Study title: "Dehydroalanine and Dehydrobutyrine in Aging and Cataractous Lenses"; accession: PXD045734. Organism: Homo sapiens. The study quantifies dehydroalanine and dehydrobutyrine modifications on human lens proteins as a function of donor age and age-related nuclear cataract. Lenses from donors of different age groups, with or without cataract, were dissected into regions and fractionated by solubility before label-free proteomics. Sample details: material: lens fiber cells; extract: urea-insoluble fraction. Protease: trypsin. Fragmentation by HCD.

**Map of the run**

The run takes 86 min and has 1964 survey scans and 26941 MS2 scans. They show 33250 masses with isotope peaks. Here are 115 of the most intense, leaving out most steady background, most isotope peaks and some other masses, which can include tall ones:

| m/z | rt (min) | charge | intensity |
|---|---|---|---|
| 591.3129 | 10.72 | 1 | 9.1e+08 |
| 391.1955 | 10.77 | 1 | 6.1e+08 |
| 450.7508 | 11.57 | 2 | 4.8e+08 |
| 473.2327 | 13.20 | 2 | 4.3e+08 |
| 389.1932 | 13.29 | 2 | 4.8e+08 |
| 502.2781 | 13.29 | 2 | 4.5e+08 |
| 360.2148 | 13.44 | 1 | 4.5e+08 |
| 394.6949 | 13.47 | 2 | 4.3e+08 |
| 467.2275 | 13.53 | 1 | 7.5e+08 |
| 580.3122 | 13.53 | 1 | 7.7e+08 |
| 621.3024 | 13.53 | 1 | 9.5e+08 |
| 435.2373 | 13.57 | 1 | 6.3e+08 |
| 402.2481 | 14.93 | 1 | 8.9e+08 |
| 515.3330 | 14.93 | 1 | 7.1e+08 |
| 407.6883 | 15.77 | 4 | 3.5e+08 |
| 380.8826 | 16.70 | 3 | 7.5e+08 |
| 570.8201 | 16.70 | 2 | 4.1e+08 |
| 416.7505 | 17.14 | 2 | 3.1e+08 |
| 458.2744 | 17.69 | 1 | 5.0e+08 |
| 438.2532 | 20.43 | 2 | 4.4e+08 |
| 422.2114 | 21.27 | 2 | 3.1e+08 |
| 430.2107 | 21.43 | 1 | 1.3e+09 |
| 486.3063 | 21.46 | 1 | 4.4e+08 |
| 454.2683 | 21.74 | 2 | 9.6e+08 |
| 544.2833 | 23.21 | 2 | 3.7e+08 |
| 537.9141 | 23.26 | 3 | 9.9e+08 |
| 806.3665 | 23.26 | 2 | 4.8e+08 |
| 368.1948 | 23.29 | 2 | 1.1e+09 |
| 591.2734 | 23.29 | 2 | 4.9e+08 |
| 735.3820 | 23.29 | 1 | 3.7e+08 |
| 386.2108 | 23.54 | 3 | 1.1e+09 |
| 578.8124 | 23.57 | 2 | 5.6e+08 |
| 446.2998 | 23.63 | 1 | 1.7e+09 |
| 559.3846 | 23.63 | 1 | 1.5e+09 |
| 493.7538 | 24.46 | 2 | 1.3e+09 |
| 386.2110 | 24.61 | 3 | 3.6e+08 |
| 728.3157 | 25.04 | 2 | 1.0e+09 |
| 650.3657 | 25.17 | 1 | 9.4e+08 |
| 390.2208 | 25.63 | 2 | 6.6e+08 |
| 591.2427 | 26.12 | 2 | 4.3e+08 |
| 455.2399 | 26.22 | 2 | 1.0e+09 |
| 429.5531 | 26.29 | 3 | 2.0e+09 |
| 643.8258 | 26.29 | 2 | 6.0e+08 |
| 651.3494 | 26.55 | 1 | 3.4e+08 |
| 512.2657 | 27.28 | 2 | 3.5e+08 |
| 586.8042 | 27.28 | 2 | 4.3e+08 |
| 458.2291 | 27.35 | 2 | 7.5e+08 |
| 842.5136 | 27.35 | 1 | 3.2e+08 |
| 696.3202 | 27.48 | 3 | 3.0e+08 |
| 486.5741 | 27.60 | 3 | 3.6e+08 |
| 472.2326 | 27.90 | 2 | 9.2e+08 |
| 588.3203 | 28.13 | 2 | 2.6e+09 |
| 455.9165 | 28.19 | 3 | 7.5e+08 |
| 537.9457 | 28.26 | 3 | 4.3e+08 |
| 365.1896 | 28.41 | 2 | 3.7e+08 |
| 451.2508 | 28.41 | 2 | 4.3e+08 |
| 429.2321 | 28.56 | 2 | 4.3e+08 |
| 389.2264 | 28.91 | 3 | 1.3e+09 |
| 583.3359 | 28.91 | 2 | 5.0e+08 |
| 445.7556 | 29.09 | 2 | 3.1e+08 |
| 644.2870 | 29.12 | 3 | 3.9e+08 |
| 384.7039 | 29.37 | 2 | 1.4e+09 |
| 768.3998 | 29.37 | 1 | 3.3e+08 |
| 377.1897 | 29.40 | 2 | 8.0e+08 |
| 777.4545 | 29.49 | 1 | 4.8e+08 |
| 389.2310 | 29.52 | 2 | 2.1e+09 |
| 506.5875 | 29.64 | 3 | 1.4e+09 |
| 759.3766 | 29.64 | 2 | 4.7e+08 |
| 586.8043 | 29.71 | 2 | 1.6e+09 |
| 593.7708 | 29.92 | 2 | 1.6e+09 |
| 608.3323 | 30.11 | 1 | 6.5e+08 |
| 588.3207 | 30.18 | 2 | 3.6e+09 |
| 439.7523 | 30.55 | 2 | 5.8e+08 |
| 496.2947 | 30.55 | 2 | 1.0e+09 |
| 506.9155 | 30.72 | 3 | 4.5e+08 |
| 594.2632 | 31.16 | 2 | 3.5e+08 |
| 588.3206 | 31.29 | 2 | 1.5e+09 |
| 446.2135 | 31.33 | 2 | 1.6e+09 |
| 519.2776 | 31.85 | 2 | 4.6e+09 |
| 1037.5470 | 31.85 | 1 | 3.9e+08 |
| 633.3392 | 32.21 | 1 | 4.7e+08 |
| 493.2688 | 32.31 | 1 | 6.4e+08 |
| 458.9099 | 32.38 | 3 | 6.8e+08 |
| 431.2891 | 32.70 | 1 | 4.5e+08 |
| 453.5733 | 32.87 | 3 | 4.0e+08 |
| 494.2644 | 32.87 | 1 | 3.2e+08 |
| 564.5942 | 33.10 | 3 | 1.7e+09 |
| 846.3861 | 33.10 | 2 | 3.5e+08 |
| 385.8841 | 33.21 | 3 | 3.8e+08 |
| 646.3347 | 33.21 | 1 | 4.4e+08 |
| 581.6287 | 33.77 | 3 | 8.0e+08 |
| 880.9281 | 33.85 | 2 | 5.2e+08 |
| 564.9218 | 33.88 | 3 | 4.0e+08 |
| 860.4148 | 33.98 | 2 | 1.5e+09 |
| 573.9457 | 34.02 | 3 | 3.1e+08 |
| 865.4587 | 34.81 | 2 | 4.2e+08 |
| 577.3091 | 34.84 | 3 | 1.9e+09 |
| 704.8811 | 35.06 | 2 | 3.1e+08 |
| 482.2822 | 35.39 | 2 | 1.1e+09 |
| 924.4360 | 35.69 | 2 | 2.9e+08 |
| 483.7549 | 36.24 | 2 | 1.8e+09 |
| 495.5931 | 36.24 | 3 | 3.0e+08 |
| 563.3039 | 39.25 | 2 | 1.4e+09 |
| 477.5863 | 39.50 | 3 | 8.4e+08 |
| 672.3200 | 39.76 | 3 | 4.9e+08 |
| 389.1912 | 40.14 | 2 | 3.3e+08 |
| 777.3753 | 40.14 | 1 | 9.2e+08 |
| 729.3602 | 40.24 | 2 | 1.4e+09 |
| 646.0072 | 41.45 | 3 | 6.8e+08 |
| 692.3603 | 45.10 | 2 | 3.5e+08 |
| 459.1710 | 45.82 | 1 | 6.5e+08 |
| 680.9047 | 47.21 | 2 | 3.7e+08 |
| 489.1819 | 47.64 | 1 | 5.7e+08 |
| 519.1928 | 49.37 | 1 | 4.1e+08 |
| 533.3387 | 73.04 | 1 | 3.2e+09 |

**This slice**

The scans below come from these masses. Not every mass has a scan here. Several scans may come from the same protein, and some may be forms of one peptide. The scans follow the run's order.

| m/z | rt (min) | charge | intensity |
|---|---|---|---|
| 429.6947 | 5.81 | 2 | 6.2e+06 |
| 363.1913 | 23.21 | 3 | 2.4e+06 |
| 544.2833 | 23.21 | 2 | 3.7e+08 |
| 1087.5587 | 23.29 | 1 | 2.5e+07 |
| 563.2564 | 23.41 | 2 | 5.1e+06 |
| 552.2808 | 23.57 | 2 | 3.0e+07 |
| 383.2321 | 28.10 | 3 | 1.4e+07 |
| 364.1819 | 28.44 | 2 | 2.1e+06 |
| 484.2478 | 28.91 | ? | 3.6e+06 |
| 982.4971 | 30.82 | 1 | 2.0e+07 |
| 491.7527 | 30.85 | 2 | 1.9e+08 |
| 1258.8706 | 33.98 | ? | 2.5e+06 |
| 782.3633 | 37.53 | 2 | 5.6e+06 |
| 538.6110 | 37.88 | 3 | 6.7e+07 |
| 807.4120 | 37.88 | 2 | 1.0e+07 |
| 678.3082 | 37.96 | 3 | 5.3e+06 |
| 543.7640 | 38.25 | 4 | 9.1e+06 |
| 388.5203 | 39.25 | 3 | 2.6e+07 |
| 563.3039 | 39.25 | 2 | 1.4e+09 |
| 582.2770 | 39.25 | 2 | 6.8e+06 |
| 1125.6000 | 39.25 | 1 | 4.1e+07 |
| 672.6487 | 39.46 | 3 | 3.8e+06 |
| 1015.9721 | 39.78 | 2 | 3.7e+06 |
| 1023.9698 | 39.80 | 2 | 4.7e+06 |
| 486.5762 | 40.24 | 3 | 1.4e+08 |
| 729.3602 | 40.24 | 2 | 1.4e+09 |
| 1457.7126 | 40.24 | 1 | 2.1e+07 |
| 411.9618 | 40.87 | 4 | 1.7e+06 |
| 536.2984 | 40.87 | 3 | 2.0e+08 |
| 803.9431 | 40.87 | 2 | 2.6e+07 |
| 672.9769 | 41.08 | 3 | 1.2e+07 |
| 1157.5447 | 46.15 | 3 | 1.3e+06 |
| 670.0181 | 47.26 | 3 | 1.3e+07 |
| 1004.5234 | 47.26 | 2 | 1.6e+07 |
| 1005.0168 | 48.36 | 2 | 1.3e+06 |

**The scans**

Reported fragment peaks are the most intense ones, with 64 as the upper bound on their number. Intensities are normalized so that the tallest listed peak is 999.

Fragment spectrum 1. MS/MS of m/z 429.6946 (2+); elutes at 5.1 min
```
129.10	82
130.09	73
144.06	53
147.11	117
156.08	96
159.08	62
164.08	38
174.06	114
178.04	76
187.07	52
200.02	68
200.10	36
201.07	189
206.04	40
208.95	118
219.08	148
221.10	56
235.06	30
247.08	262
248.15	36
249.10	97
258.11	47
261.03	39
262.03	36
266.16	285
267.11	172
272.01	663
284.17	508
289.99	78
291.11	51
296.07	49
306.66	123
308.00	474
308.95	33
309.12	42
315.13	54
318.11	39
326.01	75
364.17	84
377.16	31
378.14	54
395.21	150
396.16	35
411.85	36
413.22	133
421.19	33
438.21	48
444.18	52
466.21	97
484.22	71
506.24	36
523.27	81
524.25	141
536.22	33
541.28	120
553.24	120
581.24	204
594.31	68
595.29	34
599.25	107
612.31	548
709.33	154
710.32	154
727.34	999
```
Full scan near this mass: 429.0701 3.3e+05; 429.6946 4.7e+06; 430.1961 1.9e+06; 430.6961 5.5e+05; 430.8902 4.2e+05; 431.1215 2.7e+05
Peak assignments:
147.11: y1
284.17: y2
413.22: y3
541.28: y4
612.31: y5
306.66: y5^2
727.34: y6
364.17: y6^2
247.08: b2
318.11: b3
129.10: y1-18
130.09: y1-17
266.16: y2-18
395.21: y3-18
523.27: y4-18
524.25: y4-17
594.31: y5-18
595.29: y5-17
709.33: y6-18
219.08: a2
159.08: int. DA-28
187.07: int. DA
200.10: int. AQ
249.10: int. EH-18
258.11: int. QE
267.11: int. EH
315.13: int. DAQ
444.18: int. DAQE
466.21: int. AQEH
Sequences that fit:
* MDAQEHK (firm)

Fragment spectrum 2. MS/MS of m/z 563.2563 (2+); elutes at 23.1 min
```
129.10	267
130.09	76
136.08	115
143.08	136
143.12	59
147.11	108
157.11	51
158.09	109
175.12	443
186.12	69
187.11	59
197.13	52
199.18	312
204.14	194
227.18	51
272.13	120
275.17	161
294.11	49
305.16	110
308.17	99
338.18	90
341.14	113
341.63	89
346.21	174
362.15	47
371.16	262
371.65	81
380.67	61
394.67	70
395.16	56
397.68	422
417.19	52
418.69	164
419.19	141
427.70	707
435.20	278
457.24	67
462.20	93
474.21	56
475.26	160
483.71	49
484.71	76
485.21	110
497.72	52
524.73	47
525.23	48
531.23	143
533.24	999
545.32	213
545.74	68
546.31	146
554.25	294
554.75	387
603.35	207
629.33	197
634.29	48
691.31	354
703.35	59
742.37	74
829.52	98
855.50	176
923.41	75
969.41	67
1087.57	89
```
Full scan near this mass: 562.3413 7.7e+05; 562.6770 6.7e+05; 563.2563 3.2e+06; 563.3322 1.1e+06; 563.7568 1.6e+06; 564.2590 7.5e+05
Peak assignments: nothing assigned
Sequences that fit: unknown

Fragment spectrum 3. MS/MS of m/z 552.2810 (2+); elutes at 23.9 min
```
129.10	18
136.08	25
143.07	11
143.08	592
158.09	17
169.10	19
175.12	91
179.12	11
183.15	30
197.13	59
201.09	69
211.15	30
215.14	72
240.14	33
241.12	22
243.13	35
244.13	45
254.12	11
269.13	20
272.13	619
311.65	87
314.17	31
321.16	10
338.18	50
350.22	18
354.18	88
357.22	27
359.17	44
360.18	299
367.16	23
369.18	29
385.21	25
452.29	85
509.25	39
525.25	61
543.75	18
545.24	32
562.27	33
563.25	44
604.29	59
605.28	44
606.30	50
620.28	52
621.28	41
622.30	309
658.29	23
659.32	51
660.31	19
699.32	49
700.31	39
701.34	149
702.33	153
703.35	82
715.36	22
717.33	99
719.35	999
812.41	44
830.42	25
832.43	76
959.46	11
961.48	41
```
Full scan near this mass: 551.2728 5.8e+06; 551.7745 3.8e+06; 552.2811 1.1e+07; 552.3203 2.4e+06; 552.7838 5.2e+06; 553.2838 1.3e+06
Peak assignments:
175.12: y1
338.18: y2
509.25: y4
622.30: y5
311.65: y5^2
719.35: y6
360.18: y6^2
832.43: y7
961.48: y8
143.08: b2
272.13: b3
385.21: b4
158.09: y1-17
321.16: y2-17
605.28: y5-17
702.33: y6-17
254.12: b3-18
244.13: a3
357.22: a4
183.15: int. LP-28
201.09: int. AE
211.15: int. LP
215.14: int. EL-28
243.13: int. EL
314.17: int. AEL
545.24: int. PP[Oxidation]GNY
136.08: imm. Y
Sequences that fit:
* AAELPP[Oxidation]GNYR (fair)

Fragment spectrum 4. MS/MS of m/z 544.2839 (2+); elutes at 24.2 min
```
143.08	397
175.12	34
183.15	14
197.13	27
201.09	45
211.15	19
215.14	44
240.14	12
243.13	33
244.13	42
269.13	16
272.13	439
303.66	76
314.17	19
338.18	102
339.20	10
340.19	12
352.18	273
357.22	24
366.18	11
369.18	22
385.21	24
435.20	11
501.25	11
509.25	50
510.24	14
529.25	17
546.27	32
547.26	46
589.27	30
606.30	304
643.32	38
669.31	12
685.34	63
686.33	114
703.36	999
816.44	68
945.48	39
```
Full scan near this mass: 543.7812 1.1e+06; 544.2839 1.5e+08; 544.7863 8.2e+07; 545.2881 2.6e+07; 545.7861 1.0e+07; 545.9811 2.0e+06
Peak assignments:
175.12: y1
338.18: y2
509.25: y4
606.30: y5
303.66: y5^2
703.36: y6
352.18: y6^2
816.44: y7
945.48: y8
143.08: b2
272.13: b3
385.21: b4
435.20: y3-17
589.27: y5-17
686.33: y6-17
244.13: a3
357.22: a4
183.15: int. LP-28
201.09: int. AE
211.15: int. LP
215.14: int. EL-28
243.13: int. EL
269.13: int. PGN
314.17: int. AEL
340.19: int. ELP
529.25: int. PPGNY
Sequences that fit:
* AAELPPGNYR (firm)

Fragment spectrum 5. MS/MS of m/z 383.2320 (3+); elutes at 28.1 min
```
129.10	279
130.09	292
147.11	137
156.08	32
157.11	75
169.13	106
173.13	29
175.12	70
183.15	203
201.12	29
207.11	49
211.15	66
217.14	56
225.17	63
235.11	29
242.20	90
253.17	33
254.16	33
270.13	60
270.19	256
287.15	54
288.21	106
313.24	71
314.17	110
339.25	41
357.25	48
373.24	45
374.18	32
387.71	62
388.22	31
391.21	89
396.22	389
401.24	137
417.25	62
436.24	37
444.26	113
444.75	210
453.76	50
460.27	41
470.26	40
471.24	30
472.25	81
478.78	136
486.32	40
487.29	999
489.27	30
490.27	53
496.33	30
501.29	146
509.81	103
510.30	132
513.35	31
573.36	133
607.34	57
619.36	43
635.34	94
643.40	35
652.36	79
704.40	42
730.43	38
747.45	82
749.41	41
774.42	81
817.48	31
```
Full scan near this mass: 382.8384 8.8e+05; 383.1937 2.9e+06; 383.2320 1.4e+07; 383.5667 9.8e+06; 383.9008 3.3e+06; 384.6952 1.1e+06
Peak assignments:
147.11: y1
357.25: y3
513.35: y4
747.45: y6
270.19: b2
401.24: b3
201.12: b3^2
635.34: b5
396.22: b6^2
444.75: b7^2
501.29: b8^2
129.10: y1-18
130.09: y1-17
496.33: y4-17
643.40: y5-17
730.43: y6-17
487.29: y8-18^2
253.17: b2-17
470.26: b4-18
471.24: b4-17
774.42: b6-17
387.71: b6-17^2
436.24: b7-17^2
242.20: a2
373.24: a3
607.34: a5
183.15: int. PI-28
207.11: int. SF-28
211.15: int. PI
235.11: int. SF
254.16: int. RP
391.21: int. SFR
Sequences that fit:
* RLMSFRPIK (firm)

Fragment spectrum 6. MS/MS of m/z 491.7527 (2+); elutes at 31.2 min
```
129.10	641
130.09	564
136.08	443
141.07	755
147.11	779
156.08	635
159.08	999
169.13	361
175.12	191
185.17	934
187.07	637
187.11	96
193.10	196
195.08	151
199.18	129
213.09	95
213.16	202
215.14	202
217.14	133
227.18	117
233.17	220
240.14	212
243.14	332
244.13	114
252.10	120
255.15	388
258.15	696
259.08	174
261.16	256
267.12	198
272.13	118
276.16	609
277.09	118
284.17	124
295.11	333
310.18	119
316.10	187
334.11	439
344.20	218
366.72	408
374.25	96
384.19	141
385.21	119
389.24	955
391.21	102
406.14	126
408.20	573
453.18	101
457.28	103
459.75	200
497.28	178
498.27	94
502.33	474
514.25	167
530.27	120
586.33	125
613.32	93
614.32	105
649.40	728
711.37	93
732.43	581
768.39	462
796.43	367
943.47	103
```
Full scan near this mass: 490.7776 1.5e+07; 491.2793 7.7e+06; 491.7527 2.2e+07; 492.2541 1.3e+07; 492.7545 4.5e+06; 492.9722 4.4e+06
Peak assignments:
147.11: y1
276.16: y2
389.24: y3
502.33: y4
649.40: y5
796.43: y6
187.07: b2
334.11: b3
129.10: y1-18
130.09: y1-17
258.15: y2-18
732.43: y6-64
316.10: b3-18
530.27: b5-64
159.08: a2
459.75: prec-64^2
374.25: int. FIL
408.20: int. M[Oxidation]FI
Sequences that fit:
* GEM[Oxidation]FILEK (firm)

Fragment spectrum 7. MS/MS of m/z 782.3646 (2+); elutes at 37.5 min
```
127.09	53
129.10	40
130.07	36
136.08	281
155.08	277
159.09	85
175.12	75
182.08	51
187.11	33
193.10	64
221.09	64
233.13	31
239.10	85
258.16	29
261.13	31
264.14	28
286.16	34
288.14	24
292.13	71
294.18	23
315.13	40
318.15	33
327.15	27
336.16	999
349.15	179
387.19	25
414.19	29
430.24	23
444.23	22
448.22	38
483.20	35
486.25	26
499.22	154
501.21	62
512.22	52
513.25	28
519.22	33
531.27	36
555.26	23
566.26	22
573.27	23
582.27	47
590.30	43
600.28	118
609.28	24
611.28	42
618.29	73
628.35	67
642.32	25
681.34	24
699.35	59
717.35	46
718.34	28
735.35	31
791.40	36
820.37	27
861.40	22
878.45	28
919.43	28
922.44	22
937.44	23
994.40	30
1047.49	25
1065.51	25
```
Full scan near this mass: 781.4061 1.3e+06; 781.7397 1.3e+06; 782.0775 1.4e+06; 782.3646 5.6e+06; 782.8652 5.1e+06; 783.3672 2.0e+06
Peak assignments:
182.08: y1
239.10: y2
336.16: y3
499.22: y4
187.11: b2
618.29: b6
717.35: b7
937.44: b9
1065.51: b10
221.09: y2-18
318.15: y3-18
600.28: b6-18
699.35: b7-18
919.43: b9-18
1047.49: b10-18
590.30: a6
127.09: int. PG-28
155.08: int. PG
233.13: int. YP-28
258.16: int. WV-28
261.13: int. YP
264.14: int. YQ-28
286.16: int. WV
288.14: int. TW
292.13: int. YQ
349.15: int. GYQ
444.23: int. GTWV
448.22: int. VGYQ
512.22: int. GYQY
136.08: imm. Y
159.09: imm. W
Sequences that fit:
* VSSGTWVGYQYPGY (firm)

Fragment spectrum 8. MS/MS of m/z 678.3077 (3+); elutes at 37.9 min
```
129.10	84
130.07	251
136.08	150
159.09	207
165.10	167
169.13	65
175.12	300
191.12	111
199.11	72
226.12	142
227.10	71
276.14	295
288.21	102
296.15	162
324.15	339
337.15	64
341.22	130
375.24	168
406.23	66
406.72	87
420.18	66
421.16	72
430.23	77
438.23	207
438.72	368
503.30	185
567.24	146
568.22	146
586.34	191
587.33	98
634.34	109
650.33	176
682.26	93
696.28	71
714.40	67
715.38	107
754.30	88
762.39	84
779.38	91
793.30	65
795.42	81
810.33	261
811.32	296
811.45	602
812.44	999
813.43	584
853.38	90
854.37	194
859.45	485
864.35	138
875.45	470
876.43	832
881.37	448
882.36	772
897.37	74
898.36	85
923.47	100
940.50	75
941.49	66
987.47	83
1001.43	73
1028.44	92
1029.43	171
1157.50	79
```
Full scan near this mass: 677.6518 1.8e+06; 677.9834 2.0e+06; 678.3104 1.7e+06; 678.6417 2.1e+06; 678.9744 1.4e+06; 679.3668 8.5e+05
Peak assignments:
175.12: y1
288.21: y2
375.24: y3
503.30: y4
650.33: y5
779.38: y6
876.43: y7
438.72: y7^2
324.15: b2
568.22: b4
754.30: b5
811.32: b6
882.36: b7
1029.43: b8
1157.50: b9
586.34: y5-64
715.38: y6-64
406.72: y7-64^2
987.47: y8-17
421.16: b3-18
864.35: b7-18
296.15: a2
854.37: a7
1001.43: a8
276.14: int. GAF
159.09: imm. W
Sequences that fit:
* HWN[Deamidated]EWGAFQPQ[Deamidated]M[Oxidation]QSLR (good)

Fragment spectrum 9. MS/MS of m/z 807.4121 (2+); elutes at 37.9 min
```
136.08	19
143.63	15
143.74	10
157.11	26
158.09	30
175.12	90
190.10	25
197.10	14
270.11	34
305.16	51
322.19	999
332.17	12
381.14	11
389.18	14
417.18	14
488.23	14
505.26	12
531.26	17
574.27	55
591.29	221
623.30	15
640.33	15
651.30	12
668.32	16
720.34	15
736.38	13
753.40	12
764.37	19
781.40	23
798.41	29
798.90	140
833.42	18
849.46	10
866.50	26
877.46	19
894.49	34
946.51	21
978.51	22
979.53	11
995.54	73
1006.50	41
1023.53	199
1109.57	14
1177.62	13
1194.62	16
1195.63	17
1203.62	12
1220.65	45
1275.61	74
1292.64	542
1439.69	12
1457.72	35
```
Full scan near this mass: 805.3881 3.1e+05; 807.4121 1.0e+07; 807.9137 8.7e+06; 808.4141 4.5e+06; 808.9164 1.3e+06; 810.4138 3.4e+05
Peak assignments:
175.12: y1
322.19: y2
591.29: y5
720.34: y6
833.42: y7
946.51: y8
1109.57: y9
1457.72: y12
505.26: b4
668.32: b5
781.40: b6
894.49: b7
1023.53: b8
1177.62: b10
1292.64: b11
157.11: y1-18
158.09: y1-17
305.16: y2-17
574.27: y5-17
197.10: b2-17
488.23: b4-17
651.30: b5-17
764.37: b6-17
877.46: b7-17
1006.50: b8-17
1275.61: b11-17
640.33: a5
753.40: a6
866.50: a7
995.54: a8
798.41: prec-18^2
798.90: prec-17^2
270.11: int. PGD
417.18: int. PGDF
136.08: imm. Y
Sequences that fit:
* RGYQYLLEPGDFR (firm)

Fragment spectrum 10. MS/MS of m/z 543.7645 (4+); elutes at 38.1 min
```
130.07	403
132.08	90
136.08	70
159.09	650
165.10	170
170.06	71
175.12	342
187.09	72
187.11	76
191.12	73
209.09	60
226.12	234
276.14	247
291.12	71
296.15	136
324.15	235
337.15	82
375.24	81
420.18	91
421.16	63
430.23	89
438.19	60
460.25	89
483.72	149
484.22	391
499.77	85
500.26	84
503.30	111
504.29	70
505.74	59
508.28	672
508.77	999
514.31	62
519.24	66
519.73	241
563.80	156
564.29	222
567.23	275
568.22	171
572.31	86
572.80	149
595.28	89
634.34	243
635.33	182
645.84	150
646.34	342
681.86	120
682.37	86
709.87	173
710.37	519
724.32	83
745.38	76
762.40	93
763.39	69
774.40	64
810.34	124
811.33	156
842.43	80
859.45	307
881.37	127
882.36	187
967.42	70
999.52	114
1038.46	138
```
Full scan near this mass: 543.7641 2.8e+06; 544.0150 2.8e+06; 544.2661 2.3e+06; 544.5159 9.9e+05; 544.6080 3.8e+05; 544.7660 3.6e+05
Peak assignments:
175.12: y1
460.25: y7^2
508.77: y8^2
572.80: y9^2
646.34: y10^2
681.86: y11^2
710.37: y12^2
324.15: b2
438.19: b3
567.23: b4
810.34: b6
881.37: b7
514.31: y4-17
774.40: y6-17
999.52: y8-17
499.77: y8-18^2
500.26: y8-17^2
563.80: y9-18^2
564.29: y9-17^2
420.18: b3-18
421.16: b3-17
296.15: a2
226.12: int. QP
276.14: int. FQ
159.09: imm. W
Sequences that fit:
* HWNEWGAFQPQMQ[Deamidated]SLRR (fair)
* HWNEWGAFQPQ[Deamidated]MQSLRR (speculative)

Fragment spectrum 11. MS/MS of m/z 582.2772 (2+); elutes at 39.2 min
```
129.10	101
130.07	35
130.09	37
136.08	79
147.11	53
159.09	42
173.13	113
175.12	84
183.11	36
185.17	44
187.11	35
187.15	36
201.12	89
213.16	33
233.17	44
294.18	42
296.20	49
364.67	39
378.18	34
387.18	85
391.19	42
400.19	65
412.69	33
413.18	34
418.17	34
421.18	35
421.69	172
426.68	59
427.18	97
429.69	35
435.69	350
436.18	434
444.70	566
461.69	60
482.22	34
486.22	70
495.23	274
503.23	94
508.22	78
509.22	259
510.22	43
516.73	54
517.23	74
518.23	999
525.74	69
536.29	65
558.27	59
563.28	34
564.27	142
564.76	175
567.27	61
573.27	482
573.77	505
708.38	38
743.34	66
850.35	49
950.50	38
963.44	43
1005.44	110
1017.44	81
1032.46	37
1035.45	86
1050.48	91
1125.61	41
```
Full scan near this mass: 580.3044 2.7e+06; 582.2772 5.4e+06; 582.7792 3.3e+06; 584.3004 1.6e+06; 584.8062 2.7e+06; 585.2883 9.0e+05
Peak assignments:
147.11: y1
294.18: y2
536.29: y5
850.35: y7
963.44: y8
482.22: y8^2
1050.48: y9
525.74: y9^2
201.12: b2
1017.44: b9
129.10: y1-18
130.09: y1-17
391.19: y3-17
1032.46: y9-18
516.73: y9-18^2
517.23: y9-17^2
183.11: b2-18
296.20: b3-18
173.13: a2
573.27: prec-18^2
573.77: prec-17^2
Sequences that fit:
* ISLFEGANFK plus a calcium ion in place of two protons (+37.947 Da), site not determined (good)

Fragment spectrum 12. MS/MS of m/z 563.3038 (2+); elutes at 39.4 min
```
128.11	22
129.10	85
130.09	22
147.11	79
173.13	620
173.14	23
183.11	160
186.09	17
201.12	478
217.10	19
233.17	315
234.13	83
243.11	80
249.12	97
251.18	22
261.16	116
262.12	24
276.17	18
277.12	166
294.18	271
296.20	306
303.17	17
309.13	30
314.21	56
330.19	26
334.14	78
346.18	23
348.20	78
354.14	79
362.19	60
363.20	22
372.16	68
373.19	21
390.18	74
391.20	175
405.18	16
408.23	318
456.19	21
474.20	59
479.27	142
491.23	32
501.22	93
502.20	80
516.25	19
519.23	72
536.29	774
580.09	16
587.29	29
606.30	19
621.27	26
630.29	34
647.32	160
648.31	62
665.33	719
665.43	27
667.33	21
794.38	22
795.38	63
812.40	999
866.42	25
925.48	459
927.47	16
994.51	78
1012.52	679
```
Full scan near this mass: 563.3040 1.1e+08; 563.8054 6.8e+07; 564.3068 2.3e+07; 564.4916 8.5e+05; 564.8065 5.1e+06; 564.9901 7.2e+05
Compared with scan 11, this peptide measures about 37.95 Da lighter. Shared peaks include that scan's b2, y1, y2 and y5. Shifted by that mass: that scan's y7 to 812.40, y8 to 925.48, y9 to 1012.52.
Peak assignments:
147.11: y1
294.18: y2
408.23: y3
479.27: y4
536.29: y5
665.33: y6
812.40: y7
925.48: y8
1012.52: y9
201.12: b2
314.21: b3
129.10: y1-18
130.09: y1-17
276.17: y2-18
391.20: y3-17
647.32: y6-18
648.31: y6-17
794.38: y7-18
795.38: y7-17
994.51: y9-18
183.11: b2-18
296.20: b3-18
173.13: a2
186.09: int. AN
233.17: int. LF-28
234.13: int. NF-28
243.11: int. GAN
249.12: int. FE-28
261.16: int. LF
262.12: int. NF
277.12: int. FE
330.19: int. SLF-18
334.14: int. FEG
348.20: int. SLF
372.16: int. EGAN
390.18: int. GANF
405.18: int. FEGA
Sequences that fit:
* ISLFEGANFK (firm)

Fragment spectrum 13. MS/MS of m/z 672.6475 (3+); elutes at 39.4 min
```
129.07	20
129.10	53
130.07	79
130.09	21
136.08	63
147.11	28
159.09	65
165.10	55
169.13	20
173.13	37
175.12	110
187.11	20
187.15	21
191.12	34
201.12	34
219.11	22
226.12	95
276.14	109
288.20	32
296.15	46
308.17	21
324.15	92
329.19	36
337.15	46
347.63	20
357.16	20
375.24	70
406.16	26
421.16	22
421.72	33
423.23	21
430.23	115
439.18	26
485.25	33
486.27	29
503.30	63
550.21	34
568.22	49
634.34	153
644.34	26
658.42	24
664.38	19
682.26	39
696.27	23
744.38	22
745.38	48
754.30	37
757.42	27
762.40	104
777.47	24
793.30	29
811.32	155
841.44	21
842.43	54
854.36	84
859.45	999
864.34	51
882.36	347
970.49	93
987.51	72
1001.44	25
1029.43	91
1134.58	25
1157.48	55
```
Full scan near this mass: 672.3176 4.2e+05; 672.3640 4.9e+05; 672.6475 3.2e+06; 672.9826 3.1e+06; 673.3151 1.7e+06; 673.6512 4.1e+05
Compared with scan 8, the neutral mass is about 16.98 Da lighter. The peaks in common include that scan's b6, b7, b8, b9, y1, y2, y3 and y4. Shifted by that mass, divided by the ion's charge: that scan's y6 to 762.40, y7 to 859.45, y7^2 to 430.23.
Peak assignments:
175.12: y1
288.20: y2
375.24: y3
503.30: y4
634.34: y5
762.40: y6
859.45: y7
430.23: y7^2
987.51: y8
1134.58: y9
324.15: b2
439.18: b3
568.22: b4
754.30: b5
811.32: b6
406.16: b6^2
882.36: b7
1029.43: b8
1157.48: b9
486.27: y4-17
744.38: y6-18
841.44: y7-18
842.43: y7-17
421.72: y7-17^2
970.49: y8-17
485.25: y8-18^2
550.21: b4-18
864.34: b7-18
296.15: a2
854.36: a7
1001.44: a8
129.07: int. GA
173.13: int. SL-28
191.12: int. AF-28
201.12: int. SL
219.11: int. AF
226.12: int. QP
276.14: int. FQ
357.16: int. PQM
159.09: imm. W
Sequences that fit:
* HWN[Deamidated]EWGAFQPQMQSLR (firm)

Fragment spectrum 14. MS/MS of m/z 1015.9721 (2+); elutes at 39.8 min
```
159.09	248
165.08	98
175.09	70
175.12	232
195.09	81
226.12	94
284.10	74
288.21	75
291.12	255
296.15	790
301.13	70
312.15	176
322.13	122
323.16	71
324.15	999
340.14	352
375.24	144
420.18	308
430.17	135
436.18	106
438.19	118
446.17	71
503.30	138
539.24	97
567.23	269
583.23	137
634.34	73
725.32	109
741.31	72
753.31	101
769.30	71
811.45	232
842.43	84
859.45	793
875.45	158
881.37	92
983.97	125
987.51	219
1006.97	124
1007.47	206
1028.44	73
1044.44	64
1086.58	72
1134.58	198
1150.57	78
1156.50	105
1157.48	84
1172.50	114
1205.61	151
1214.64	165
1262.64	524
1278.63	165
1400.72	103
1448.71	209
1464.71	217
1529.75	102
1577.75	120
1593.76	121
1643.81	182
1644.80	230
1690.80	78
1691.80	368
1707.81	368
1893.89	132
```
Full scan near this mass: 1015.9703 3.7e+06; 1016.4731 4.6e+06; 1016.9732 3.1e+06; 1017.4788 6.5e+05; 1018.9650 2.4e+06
Relative to scan 8, this peptide measures about 1.97 Da lighter. Shared peaks include scan 8's b2, y1, y2, y3 and y4.
Peak assignments:
175.12: y1
288.21: y2
375.24: y3
503.30: y4
634.34: y5
859.45: y7
987.51: y8
1134.58: y9
1205.61: y10
1262.64: y11
1464.71: y12
1593.76: y13
1707.81: y14
1893.89: y15
324.15: b2
438.19: b3
567.23: b4
769.30: b5
1044.44: b8
1172.50: b9
842.43: y7-17
420.18: b3-18
296.15: a2
539.24: a4
741.31: a5
1006.97: prec-18^2
1007.47: prec-17^2
226.12: int. QP
301.13: int. WN
430.17: int. WNE
446.17: int. NEW[Oxidation]
159.09: imm. W
Sequences that fit:
* HWNEW[Oxidation]GAFQPQMQSLR (good)

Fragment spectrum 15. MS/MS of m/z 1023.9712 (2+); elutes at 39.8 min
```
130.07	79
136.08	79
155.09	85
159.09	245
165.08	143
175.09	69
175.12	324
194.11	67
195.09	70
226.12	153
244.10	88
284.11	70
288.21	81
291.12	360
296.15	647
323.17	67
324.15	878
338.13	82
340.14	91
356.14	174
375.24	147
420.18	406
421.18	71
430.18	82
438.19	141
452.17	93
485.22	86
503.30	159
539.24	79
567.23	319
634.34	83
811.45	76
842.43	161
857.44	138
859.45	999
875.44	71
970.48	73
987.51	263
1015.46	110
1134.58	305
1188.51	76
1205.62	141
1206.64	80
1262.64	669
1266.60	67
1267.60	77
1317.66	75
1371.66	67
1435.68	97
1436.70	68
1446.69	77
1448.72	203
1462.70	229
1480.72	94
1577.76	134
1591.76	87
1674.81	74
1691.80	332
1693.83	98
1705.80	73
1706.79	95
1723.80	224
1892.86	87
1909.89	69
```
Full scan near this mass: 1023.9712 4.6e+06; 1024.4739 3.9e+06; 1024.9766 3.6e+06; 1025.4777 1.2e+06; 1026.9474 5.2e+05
Against scan 14, the neutral mass is about 16.00 Da heavier. Shared peaks include that scan's y3, y4, y5, y7, y8, y9, y10 and y11. Moved by the same mass: that scan's b9 to 1188.51, y12 to 1480.72, y14 to 1723.80, y15 to 1909.89.
Peak assignments:
175.12: y1
288.21: y2
375.24: y3
503.30: y4
634.34: y5
859.45: y7
987.51: y8
1134.58: y9
1205.62: y10
1262.64: y11
1480.72: y12
1723.80: y14
1909.89: y15
324.15: b2
438.19: b3
567.23: b4
1188.51: b9
842.43: y7-17
970.48: y8-17
1462.70: y12-18
1591.76: y13-18
1705.80: y14-18
1706.79: y14-17
1892.86: y15-17
420.18: b3-18
296.15: a2
539.24: a4
1015.46: prec-17^2
226.12: int. QP
244.10: int. NE
430.18: int. WNE
485.22: int. QPQM
159.09: imm. W
Sequences that fit:
* HWNEW[Dioxidation]GAFQPQMQSLR (good)

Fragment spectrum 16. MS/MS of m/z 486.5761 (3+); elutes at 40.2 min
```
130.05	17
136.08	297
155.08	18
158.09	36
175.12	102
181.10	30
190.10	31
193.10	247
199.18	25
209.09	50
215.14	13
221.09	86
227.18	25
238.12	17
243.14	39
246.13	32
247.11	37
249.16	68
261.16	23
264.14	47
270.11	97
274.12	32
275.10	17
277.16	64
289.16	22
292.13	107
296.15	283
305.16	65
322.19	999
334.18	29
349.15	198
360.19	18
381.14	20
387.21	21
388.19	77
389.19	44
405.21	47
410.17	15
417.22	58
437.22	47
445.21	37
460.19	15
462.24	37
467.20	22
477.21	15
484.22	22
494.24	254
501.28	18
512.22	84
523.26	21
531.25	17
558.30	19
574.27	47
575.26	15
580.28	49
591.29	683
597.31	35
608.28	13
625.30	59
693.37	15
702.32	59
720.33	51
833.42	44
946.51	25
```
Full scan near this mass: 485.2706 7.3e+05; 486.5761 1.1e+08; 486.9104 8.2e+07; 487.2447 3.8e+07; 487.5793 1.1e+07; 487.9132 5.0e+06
Against scan 9, the neutral mass is about 156.10 Da lighter. Recurring here: that scan's y1, y2, y5, y6, y7 and y8. Moved by the same mass: that scan's b4 to 349.15 (b3 here), b5 to 512.22 (b4 here), b6 to 625.30 (b5 here).
Peak assignments:
175.12: y1
322.19: y2
437.22: y3
494.24: y4
591.29: y5
296.15: y5^2
720.33: y6
833.42: y7
946.51: y8
221.09: b2
349.15: b3
512.22: b4
625.30: b5
158.09: y1-17
305.16: y2-17
477.21: y4-17
574.27: y5-17
702.32: y6-18
608.28: b5-17
193.10: a2
484.22: a4
597.31: a5
155.08: int. PG
199.18: int. LL-28
215.14: int. LE-28
227.18: int. LL
243.14: int. LE
249.16: int. YL-28
264.14: int. YQ-28
270.11: int. PGD
277.16: int. YL
292.13: int. YQ
405.21: int. QYL
136.08: imm. Y
Sequences that fit:
* GYQYLLEPGDFR (firm)

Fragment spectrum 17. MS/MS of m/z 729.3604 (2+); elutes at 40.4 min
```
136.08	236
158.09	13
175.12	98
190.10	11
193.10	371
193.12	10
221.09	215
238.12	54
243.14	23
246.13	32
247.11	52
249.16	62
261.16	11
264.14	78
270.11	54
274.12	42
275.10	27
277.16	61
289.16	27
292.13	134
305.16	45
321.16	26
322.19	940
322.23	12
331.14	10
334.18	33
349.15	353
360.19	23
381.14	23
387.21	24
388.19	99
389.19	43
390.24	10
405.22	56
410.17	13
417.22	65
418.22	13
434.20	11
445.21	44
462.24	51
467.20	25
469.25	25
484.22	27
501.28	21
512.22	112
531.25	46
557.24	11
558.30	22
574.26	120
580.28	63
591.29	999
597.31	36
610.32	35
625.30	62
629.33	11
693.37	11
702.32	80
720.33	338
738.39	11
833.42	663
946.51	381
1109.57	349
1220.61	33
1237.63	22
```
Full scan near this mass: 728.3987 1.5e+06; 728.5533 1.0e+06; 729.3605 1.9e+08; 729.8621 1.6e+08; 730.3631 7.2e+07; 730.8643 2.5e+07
The same neutral mass as scan 16, at another charge and at about the same time. Recurring here: that scan's b4, b5, y1, y2, y5, y6, y7 and y8.
Peak assignments:
175.12: y1
322.19: y2
591.29: y5
720.33: y6
833.42: y7
946.51: y8
1109.57: y9
1237.63: y10
221.09: b2
349.15: b3
512.22: b4
625.30: b5
738.39: b6
158.09: y1-17
305.16: y2-17
574.26: y5-17
702.32: y6-18
1220.61: y10-17
610.32: y10-18^2
331.14: b3-18
193.10: a2
321.16: a3
484.22: a4
597.31: a5
243.14: int. LE
249.16: int. YL-28
264.14: int. YQ-28
270.11: int. PGD
277.16: int. YL
292.13: int. YQ
390.24: int. YLL
405.22: int. QYL
136.08: imm. Y
Sequences that fit:
* GYQYLLEPGDFR (firm)

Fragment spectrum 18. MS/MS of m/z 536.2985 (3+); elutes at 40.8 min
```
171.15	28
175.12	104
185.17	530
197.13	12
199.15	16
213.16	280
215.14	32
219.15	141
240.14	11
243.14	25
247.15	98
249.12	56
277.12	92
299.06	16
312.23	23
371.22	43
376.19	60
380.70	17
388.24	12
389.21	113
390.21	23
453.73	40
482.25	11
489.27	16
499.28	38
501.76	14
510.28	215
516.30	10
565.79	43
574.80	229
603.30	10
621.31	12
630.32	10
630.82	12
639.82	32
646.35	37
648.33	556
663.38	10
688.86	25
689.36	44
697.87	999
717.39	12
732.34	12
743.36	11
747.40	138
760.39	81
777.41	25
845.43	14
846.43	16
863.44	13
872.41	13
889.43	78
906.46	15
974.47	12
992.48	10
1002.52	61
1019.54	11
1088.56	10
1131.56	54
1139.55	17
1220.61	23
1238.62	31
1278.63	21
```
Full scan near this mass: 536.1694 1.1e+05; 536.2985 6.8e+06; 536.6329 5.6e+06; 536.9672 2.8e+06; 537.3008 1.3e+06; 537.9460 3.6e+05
Peak assignments:
175.12: y1
388.24: y3
516.30: y4
663.38: y5
777.41: y6
389.21: y6^2
906.46: y7
453.73: y7^2
1019.54: y8
510.28: y8^2
574.80: y9^2
648.33: y10^2
697.87: y11^2
747.40: y12^2
213.16: b2
312.23: b3
371.22: y3-17
499.28: y4-17
646.35: y5-17
760.39: y6-17
380.70: y6-17^2
889.43: y7-17
1002.52: y8-17
501.76: y8-17^2
1131.56: y9-17
565.79: y9-18^2
1278.63: y10-17
639.82: y10-17^2
688.86: y11-18^2
689.36: y11-17^2
185.17: a2
171.15: int. VV-28
199.15: int. VV
215.14: int. EL-28
219.15: int. VF-28
243.14: int. EL
247.15: int. VF
249.12: int. FE-28
277.12: int. FE
376.19: int. VFE
Sequences that fit:
* LVVFELENFQGRR (firm)

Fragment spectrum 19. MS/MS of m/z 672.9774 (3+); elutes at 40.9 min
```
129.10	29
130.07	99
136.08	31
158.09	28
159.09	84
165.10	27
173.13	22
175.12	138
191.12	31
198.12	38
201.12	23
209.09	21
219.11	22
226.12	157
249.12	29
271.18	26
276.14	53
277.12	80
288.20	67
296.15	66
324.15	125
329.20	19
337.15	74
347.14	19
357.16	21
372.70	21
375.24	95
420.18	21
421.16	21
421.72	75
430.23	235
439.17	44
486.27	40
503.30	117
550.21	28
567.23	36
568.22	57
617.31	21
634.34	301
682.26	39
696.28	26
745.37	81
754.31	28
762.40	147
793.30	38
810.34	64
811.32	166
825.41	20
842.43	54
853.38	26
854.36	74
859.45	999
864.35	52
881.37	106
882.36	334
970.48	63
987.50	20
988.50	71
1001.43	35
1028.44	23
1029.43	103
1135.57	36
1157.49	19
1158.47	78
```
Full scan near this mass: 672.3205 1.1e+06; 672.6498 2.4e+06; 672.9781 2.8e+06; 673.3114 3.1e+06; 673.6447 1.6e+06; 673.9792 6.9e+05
Relative to scan 13, the neutral mass is about 0.99 Da heavier. Shared peaks include that scan's y1, y2, y3, y4, y5, y6, y7 and y7^2. Shifted by that mass: scan 13's b9 to 1158.47, y8 to 988.50, y9 to 1135.57.
Peak assignments:
175.12: y1
288.20: y2
375.24: y3
503.30: y4
634.34: y5
762.40: y6
859.45: y7
430.23: y7^2
988.50: y8
1135.57: y9
324.15: b2
439.17: b3
568.22: b4
754.31: b5
811.32: b6
882.36: b7
1029.43: b8
1158.47: b9
158.09: y1-17
271.18: y2-17
486.27: y4-17
617.31: y5-17
745.37: y6-17
372.70: y6-18^2
842.43: y7-17
421.72: y7-17^2
970.48: y8-18
550.21: b4-18
864.35: b7-18
296.15: a2
854.36: a7
1001.43: a8
173.13: int. SL-28
191.12: int. AF-28
198.12: int. PQ-28
201.12: int. SL
219.11: int. AF
226.12: int. PQ
249.12: int. FQ[Deamidated]-28
276.14: int. GAF
277.12: int. FQ[Deamidated]
347.14: int. MQS
357.16: int. PQM
159.09: imm. W
Sequences that fit:
* HWN[Deamidated]EWGAFQ[Deamidated]PQMQSLR (firm)

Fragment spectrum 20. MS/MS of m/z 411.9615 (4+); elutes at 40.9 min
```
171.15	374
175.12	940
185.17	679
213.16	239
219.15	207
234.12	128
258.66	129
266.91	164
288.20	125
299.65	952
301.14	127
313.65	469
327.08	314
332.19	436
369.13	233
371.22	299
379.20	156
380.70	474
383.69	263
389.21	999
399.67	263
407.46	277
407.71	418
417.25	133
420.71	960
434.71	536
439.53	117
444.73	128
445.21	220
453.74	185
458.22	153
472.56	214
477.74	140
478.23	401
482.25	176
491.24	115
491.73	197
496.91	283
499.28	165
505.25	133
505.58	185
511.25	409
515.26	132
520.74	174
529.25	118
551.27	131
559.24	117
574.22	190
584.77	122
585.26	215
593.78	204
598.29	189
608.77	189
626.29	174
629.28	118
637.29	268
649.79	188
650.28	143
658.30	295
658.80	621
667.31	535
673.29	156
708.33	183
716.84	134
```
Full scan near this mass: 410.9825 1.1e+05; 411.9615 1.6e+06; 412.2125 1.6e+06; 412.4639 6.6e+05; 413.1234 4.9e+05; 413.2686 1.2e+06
Relative to scan 18, this peptide measures about 37.94 Da heavier. Shared peaks include that scan's b2, y1, y6^2 and y7^2. Moved by the same mass, divided by the ion's charge: that scan's y9^2 to 593.78, y10^2 to 667.31, y11^2 to 716.84.
Peak assignments:
175.12: y1
258.66: y4^2
332.19: y5^2
389.21: y6^2
453.74: y7^2
593.78: y9^2
667.31: y10^2
445.21: y10^3
716.84: y11^2
478.23: y11^3
511.25: y12^3
383.69: y12^4
213.16: b2
626.29: b5
371.22: y3-17
499.28: y4-17
380.70: y6-17^2
444.73: y7-18^2
584.77: y9-18^2
585.26: y9-17^2
658.30: y10-18^2
658.80: y10-17^2
708.33: y11-17^2
185.17: a2
598.29: a5
407.46: prec-18^4
407.71: prec-17^4
Sequences that fit:
* LVVFELENFQGRR, carrying a calcium ion in place of two protons (+37.947 Da) at an undetermined site (good)

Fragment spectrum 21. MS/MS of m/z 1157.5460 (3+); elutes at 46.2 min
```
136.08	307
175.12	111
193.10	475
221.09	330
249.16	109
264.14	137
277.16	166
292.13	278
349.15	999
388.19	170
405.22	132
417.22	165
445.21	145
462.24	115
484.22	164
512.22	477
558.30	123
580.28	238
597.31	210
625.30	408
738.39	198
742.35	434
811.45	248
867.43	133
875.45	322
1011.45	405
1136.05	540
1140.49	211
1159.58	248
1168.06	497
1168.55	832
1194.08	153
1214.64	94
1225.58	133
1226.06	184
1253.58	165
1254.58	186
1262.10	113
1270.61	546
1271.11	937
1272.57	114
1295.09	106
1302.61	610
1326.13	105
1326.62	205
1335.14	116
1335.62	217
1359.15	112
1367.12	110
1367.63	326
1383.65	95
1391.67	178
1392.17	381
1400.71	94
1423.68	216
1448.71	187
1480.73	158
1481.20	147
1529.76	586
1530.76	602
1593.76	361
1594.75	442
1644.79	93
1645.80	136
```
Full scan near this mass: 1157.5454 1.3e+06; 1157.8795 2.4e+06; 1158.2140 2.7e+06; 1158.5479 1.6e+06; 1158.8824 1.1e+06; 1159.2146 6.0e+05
Compared with scan 16, this peptide measures about 2012.91 Da heavier. Shared peaks include scan 16's b2, b3, b4, b5 and y1. Moved by the same mass, divided by the ion's charge: scan 16's y5^2 to 1302.61 (y21^2 here).
Peak assignments:
175.12: y1
875.45: y7
1593.76: y13
1168.06: y18^2
1225.58: y19^2
1302.61: y21^2
1367.12: y22^2
1423.68: y23^2
221.09: b2
349.15: b3
512.22: b4
625.30: b5
738.39: b6
867.43: b7
811.45: y7-64
1400.71: y12-64
1529.76: y13-64
1644.79: y14-64
1136.05: y18-64^2
1270.61: y21-64^2
1391.67: y23-64^2
1226.06: b20-17^2
193.10: a2
484.22: a4
597.31: a5
405.22: int. QYL
136.08: imm. Y
1168.55: y18^2 isotope
1271.11: y21-64^2 isotope
1367.63: y22^2 isotope
1392.17: y23-64^2 isotope
1530.76: y13-64 isotope
1594.75: y13 isotope
1645.80: y14-64 isotope
Sequences that fit:
* GYQYLLEPGDFRHWN[Deamidated]EWGAFQPQM[Oxidation]QSLR (fair)
* GYQYLLEPGDFRHWNEWGAFQ[Deamidated]PQM[Oxidation]QSLR (speculative)

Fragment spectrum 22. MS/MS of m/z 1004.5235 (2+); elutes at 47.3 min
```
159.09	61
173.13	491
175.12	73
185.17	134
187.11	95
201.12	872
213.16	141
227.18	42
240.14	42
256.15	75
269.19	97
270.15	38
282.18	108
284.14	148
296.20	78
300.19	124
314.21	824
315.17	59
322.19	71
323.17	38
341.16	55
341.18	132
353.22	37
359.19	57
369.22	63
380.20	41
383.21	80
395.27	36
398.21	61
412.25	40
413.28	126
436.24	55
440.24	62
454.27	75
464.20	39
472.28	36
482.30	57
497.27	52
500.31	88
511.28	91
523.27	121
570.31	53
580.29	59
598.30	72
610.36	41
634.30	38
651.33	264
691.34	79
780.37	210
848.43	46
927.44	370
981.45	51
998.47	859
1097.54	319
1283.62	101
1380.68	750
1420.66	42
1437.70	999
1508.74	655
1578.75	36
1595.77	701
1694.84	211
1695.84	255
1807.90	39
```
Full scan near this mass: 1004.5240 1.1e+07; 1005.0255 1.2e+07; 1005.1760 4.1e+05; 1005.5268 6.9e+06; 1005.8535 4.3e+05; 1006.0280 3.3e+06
Peak assignments:
175.12: y1
322.19: y2
436.24: y3
523.27: y4
651.33: y5
780.37: y6
927.44: y7
998.47: y8
1097.54: y9
1283.62: y10
1380.68: y11
1437.70: y12
1508.74: y13
1595.77: y14
1694.84: y15
201.12: b2
314.21: b3
413.28: b4
500.31: b5
634.30: y5-17
981.45: y8-17
1578.75: y14-17
296.20: b3-18
395.27: b4-18
482.30: b5-18
610.36: b7-18
173.13: a2
185.17: int. IV-28
187.11: int. VS
213.16: int. IV
227.18: int. II
256.15: int. PW-28
282.18: int. IVS-18
284.14: int. PW
300.19: int. IVS
315.17: int. VSAG
341.16: int. GPW
159.09: imm. W
1695.84: y15 isotope
Sequences that fit:
* SIIVSAGPWVAFEQSNFR (firm)

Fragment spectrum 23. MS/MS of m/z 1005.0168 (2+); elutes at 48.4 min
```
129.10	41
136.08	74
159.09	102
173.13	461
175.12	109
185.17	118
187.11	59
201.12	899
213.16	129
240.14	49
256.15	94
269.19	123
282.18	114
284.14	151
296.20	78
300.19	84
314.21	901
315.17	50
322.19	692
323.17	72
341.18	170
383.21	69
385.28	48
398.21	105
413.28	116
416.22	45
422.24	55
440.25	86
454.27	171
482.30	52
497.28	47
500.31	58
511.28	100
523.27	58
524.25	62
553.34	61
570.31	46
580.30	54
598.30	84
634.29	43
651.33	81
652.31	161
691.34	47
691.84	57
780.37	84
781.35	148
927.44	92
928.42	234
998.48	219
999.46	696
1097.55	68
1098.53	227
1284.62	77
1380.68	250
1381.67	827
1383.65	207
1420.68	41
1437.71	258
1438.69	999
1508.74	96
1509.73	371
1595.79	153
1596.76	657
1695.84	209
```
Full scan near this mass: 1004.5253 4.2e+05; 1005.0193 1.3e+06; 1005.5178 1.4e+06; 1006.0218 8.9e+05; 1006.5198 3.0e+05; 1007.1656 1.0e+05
Against scan 22, this peptide measures about 0.99 Da heavier. The peaks in common include that scan's b2, b3, b4, b5, y1 and y2. Moved by the same mass: scan 22's y4 to 524.25, y5 to 652.31, y6 to 781.35, y7 to 928.42, y8 to 999.46.
Peak assignments:
175.12: y1
322.19: y2
524.25: y4
652.31: y5
781.35: y6
928.42: y7
999.46: y8
1098.53: y9
1284.62: y10
1381.67: y11
691.34: y11^2
1438.69: y12
1509.73: y13
1596.76: y14
1695.84: y15
201.12: b2
314.21: b3
413.28: b4
500.31: b5
634.29: y5-18
1420.68: y12-18
296.20: b3-18
482.30: b5-18
553.34: b6-18
173.13: a2
385.28: a4
185.17: int. IV-28
187.11: int. VS
213.16: int. IV
256.15: int. PW-28
282.18: int. IVS-18
284.14: int. PW
300.19: int. IVS
315.17: int. VSAG
383.21: int. PWV
159.09: imm. W
691.84: y11^2 isotope
Sequences that fit:
* SIIVSAGPWVAFEQSN[Deamidated]FR (good)
* SIIVSAGPWVAFEQ[Deamidated]SNFR (speculative)

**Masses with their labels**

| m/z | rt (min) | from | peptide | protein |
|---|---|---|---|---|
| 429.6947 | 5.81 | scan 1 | MDAQEHK | CRYBB1 |
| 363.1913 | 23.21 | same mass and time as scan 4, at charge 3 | AAELPPGNYR | CRYBB1 |
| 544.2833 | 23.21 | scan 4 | AAELPPGNYR | CRYBB1 |
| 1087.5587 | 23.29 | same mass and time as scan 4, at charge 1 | AAELPPGNYR | CRYBB1 |
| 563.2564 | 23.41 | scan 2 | no label | - |
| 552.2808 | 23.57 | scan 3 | AAELPP[Oxidation]GNYR (uncertain) | CRYBB1, if the peptide is right |
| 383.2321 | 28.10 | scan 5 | RLMSFRPIK | CRYBB1 |
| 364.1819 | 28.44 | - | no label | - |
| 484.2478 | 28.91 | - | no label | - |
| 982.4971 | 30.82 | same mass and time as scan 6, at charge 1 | GEM[Oxidation]FILEK | CRYBB1 |
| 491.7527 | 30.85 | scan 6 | GEM[Oxidation]FILEK | CRYBB1 |
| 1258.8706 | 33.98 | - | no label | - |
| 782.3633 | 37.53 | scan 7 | VSSGTWVGYQYPGY | CRYBB1 |
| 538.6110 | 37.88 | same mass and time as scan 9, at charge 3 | RGYQYLLEPGDFR | CRYBB1 |
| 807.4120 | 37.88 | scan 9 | RGYQYLLEPGDFR | CRYBB1 |
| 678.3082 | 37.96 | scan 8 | HWN[Deamidated]EWGAFQPQ[Deamidated]M[Oxidation]QSLR | CRYBB1 |
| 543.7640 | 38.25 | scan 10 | HWNEWGAFQPQMQ[Deamidated]SLRR (site uncertain) | CRYBB1 |
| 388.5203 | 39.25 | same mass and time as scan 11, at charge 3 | ISLFEGANFK and a calcium ion in place of two protons (+37.947 Da), position not fixed by the fragments | CRYBB1 |
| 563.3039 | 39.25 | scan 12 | ISLFEGANFK | CRYBB1 |
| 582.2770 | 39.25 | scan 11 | ISLFEGANFK and a calcium ion in place of two protons (+37.947 Da), position not fixed by the fragments | CRYBB1 |
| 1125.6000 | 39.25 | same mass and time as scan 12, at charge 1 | ISLFEGANFK | CRYBB1 |
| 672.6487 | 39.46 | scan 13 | HWN[Deamidated]EWGAFQPQMQSLR | CRYBB1 |
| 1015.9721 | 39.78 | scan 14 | HWNEW[Oxidation]GAFQPQMQSLR | CRYBB1 |
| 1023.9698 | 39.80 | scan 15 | HWNEW[Dioxidation]GAFQPQMQSLR | CRYBB1 |
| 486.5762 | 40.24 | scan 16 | GYQYLLEPGDFR | CRYBB1 |
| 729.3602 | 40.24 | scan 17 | GYQYLLEPGDFR | CRYBB1 |
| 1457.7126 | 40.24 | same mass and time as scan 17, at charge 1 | GYQYLLEPGDFR | CRYBB1 |
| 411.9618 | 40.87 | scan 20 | LVVFELENFQGRR + a calcium ion in place of two protons (+37.947 Da) (site open) | CRYBB1 |
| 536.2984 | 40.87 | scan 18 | LVVFELENFQGRR | CRYBB1 |
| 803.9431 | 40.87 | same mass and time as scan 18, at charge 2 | LVVFELENFQGRR | CRYBB1 |
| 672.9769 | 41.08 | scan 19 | HWN[Deamidated]EWGAFQ[Deamidated]PQMQSLR | CRYBB1 |
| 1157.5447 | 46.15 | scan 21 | GYQYLLEPGDFRHWN[Deamidated]EWGAFQPQM[Oxidation]QSLR (site uncertain) | CRYBB1 |
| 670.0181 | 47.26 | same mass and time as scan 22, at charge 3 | SIIVSAGPWVAFEQSNFR | CRYBB1 |
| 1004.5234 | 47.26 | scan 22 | SIIVSAGPWVAFEQSNFR | CRYBB1 |
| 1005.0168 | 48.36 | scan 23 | SIIVSAGPWVAFEQSN[Deamidated]FR (site uncertain) | CRYBB1 |

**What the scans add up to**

- Scans 1, 4, 5, 6, 7, 8, 9, 10, 11, 12, 13, 14, 15, 16, 17, 18, 19, 20, 21, 22 and 23: 13 peptides of Beta-crystallin B1 (CRYBB1, P53674). These scans cover residues 51-73, 93-118, 135-160 and 188-231 of its 252 residues. Scan 3 may belong here too.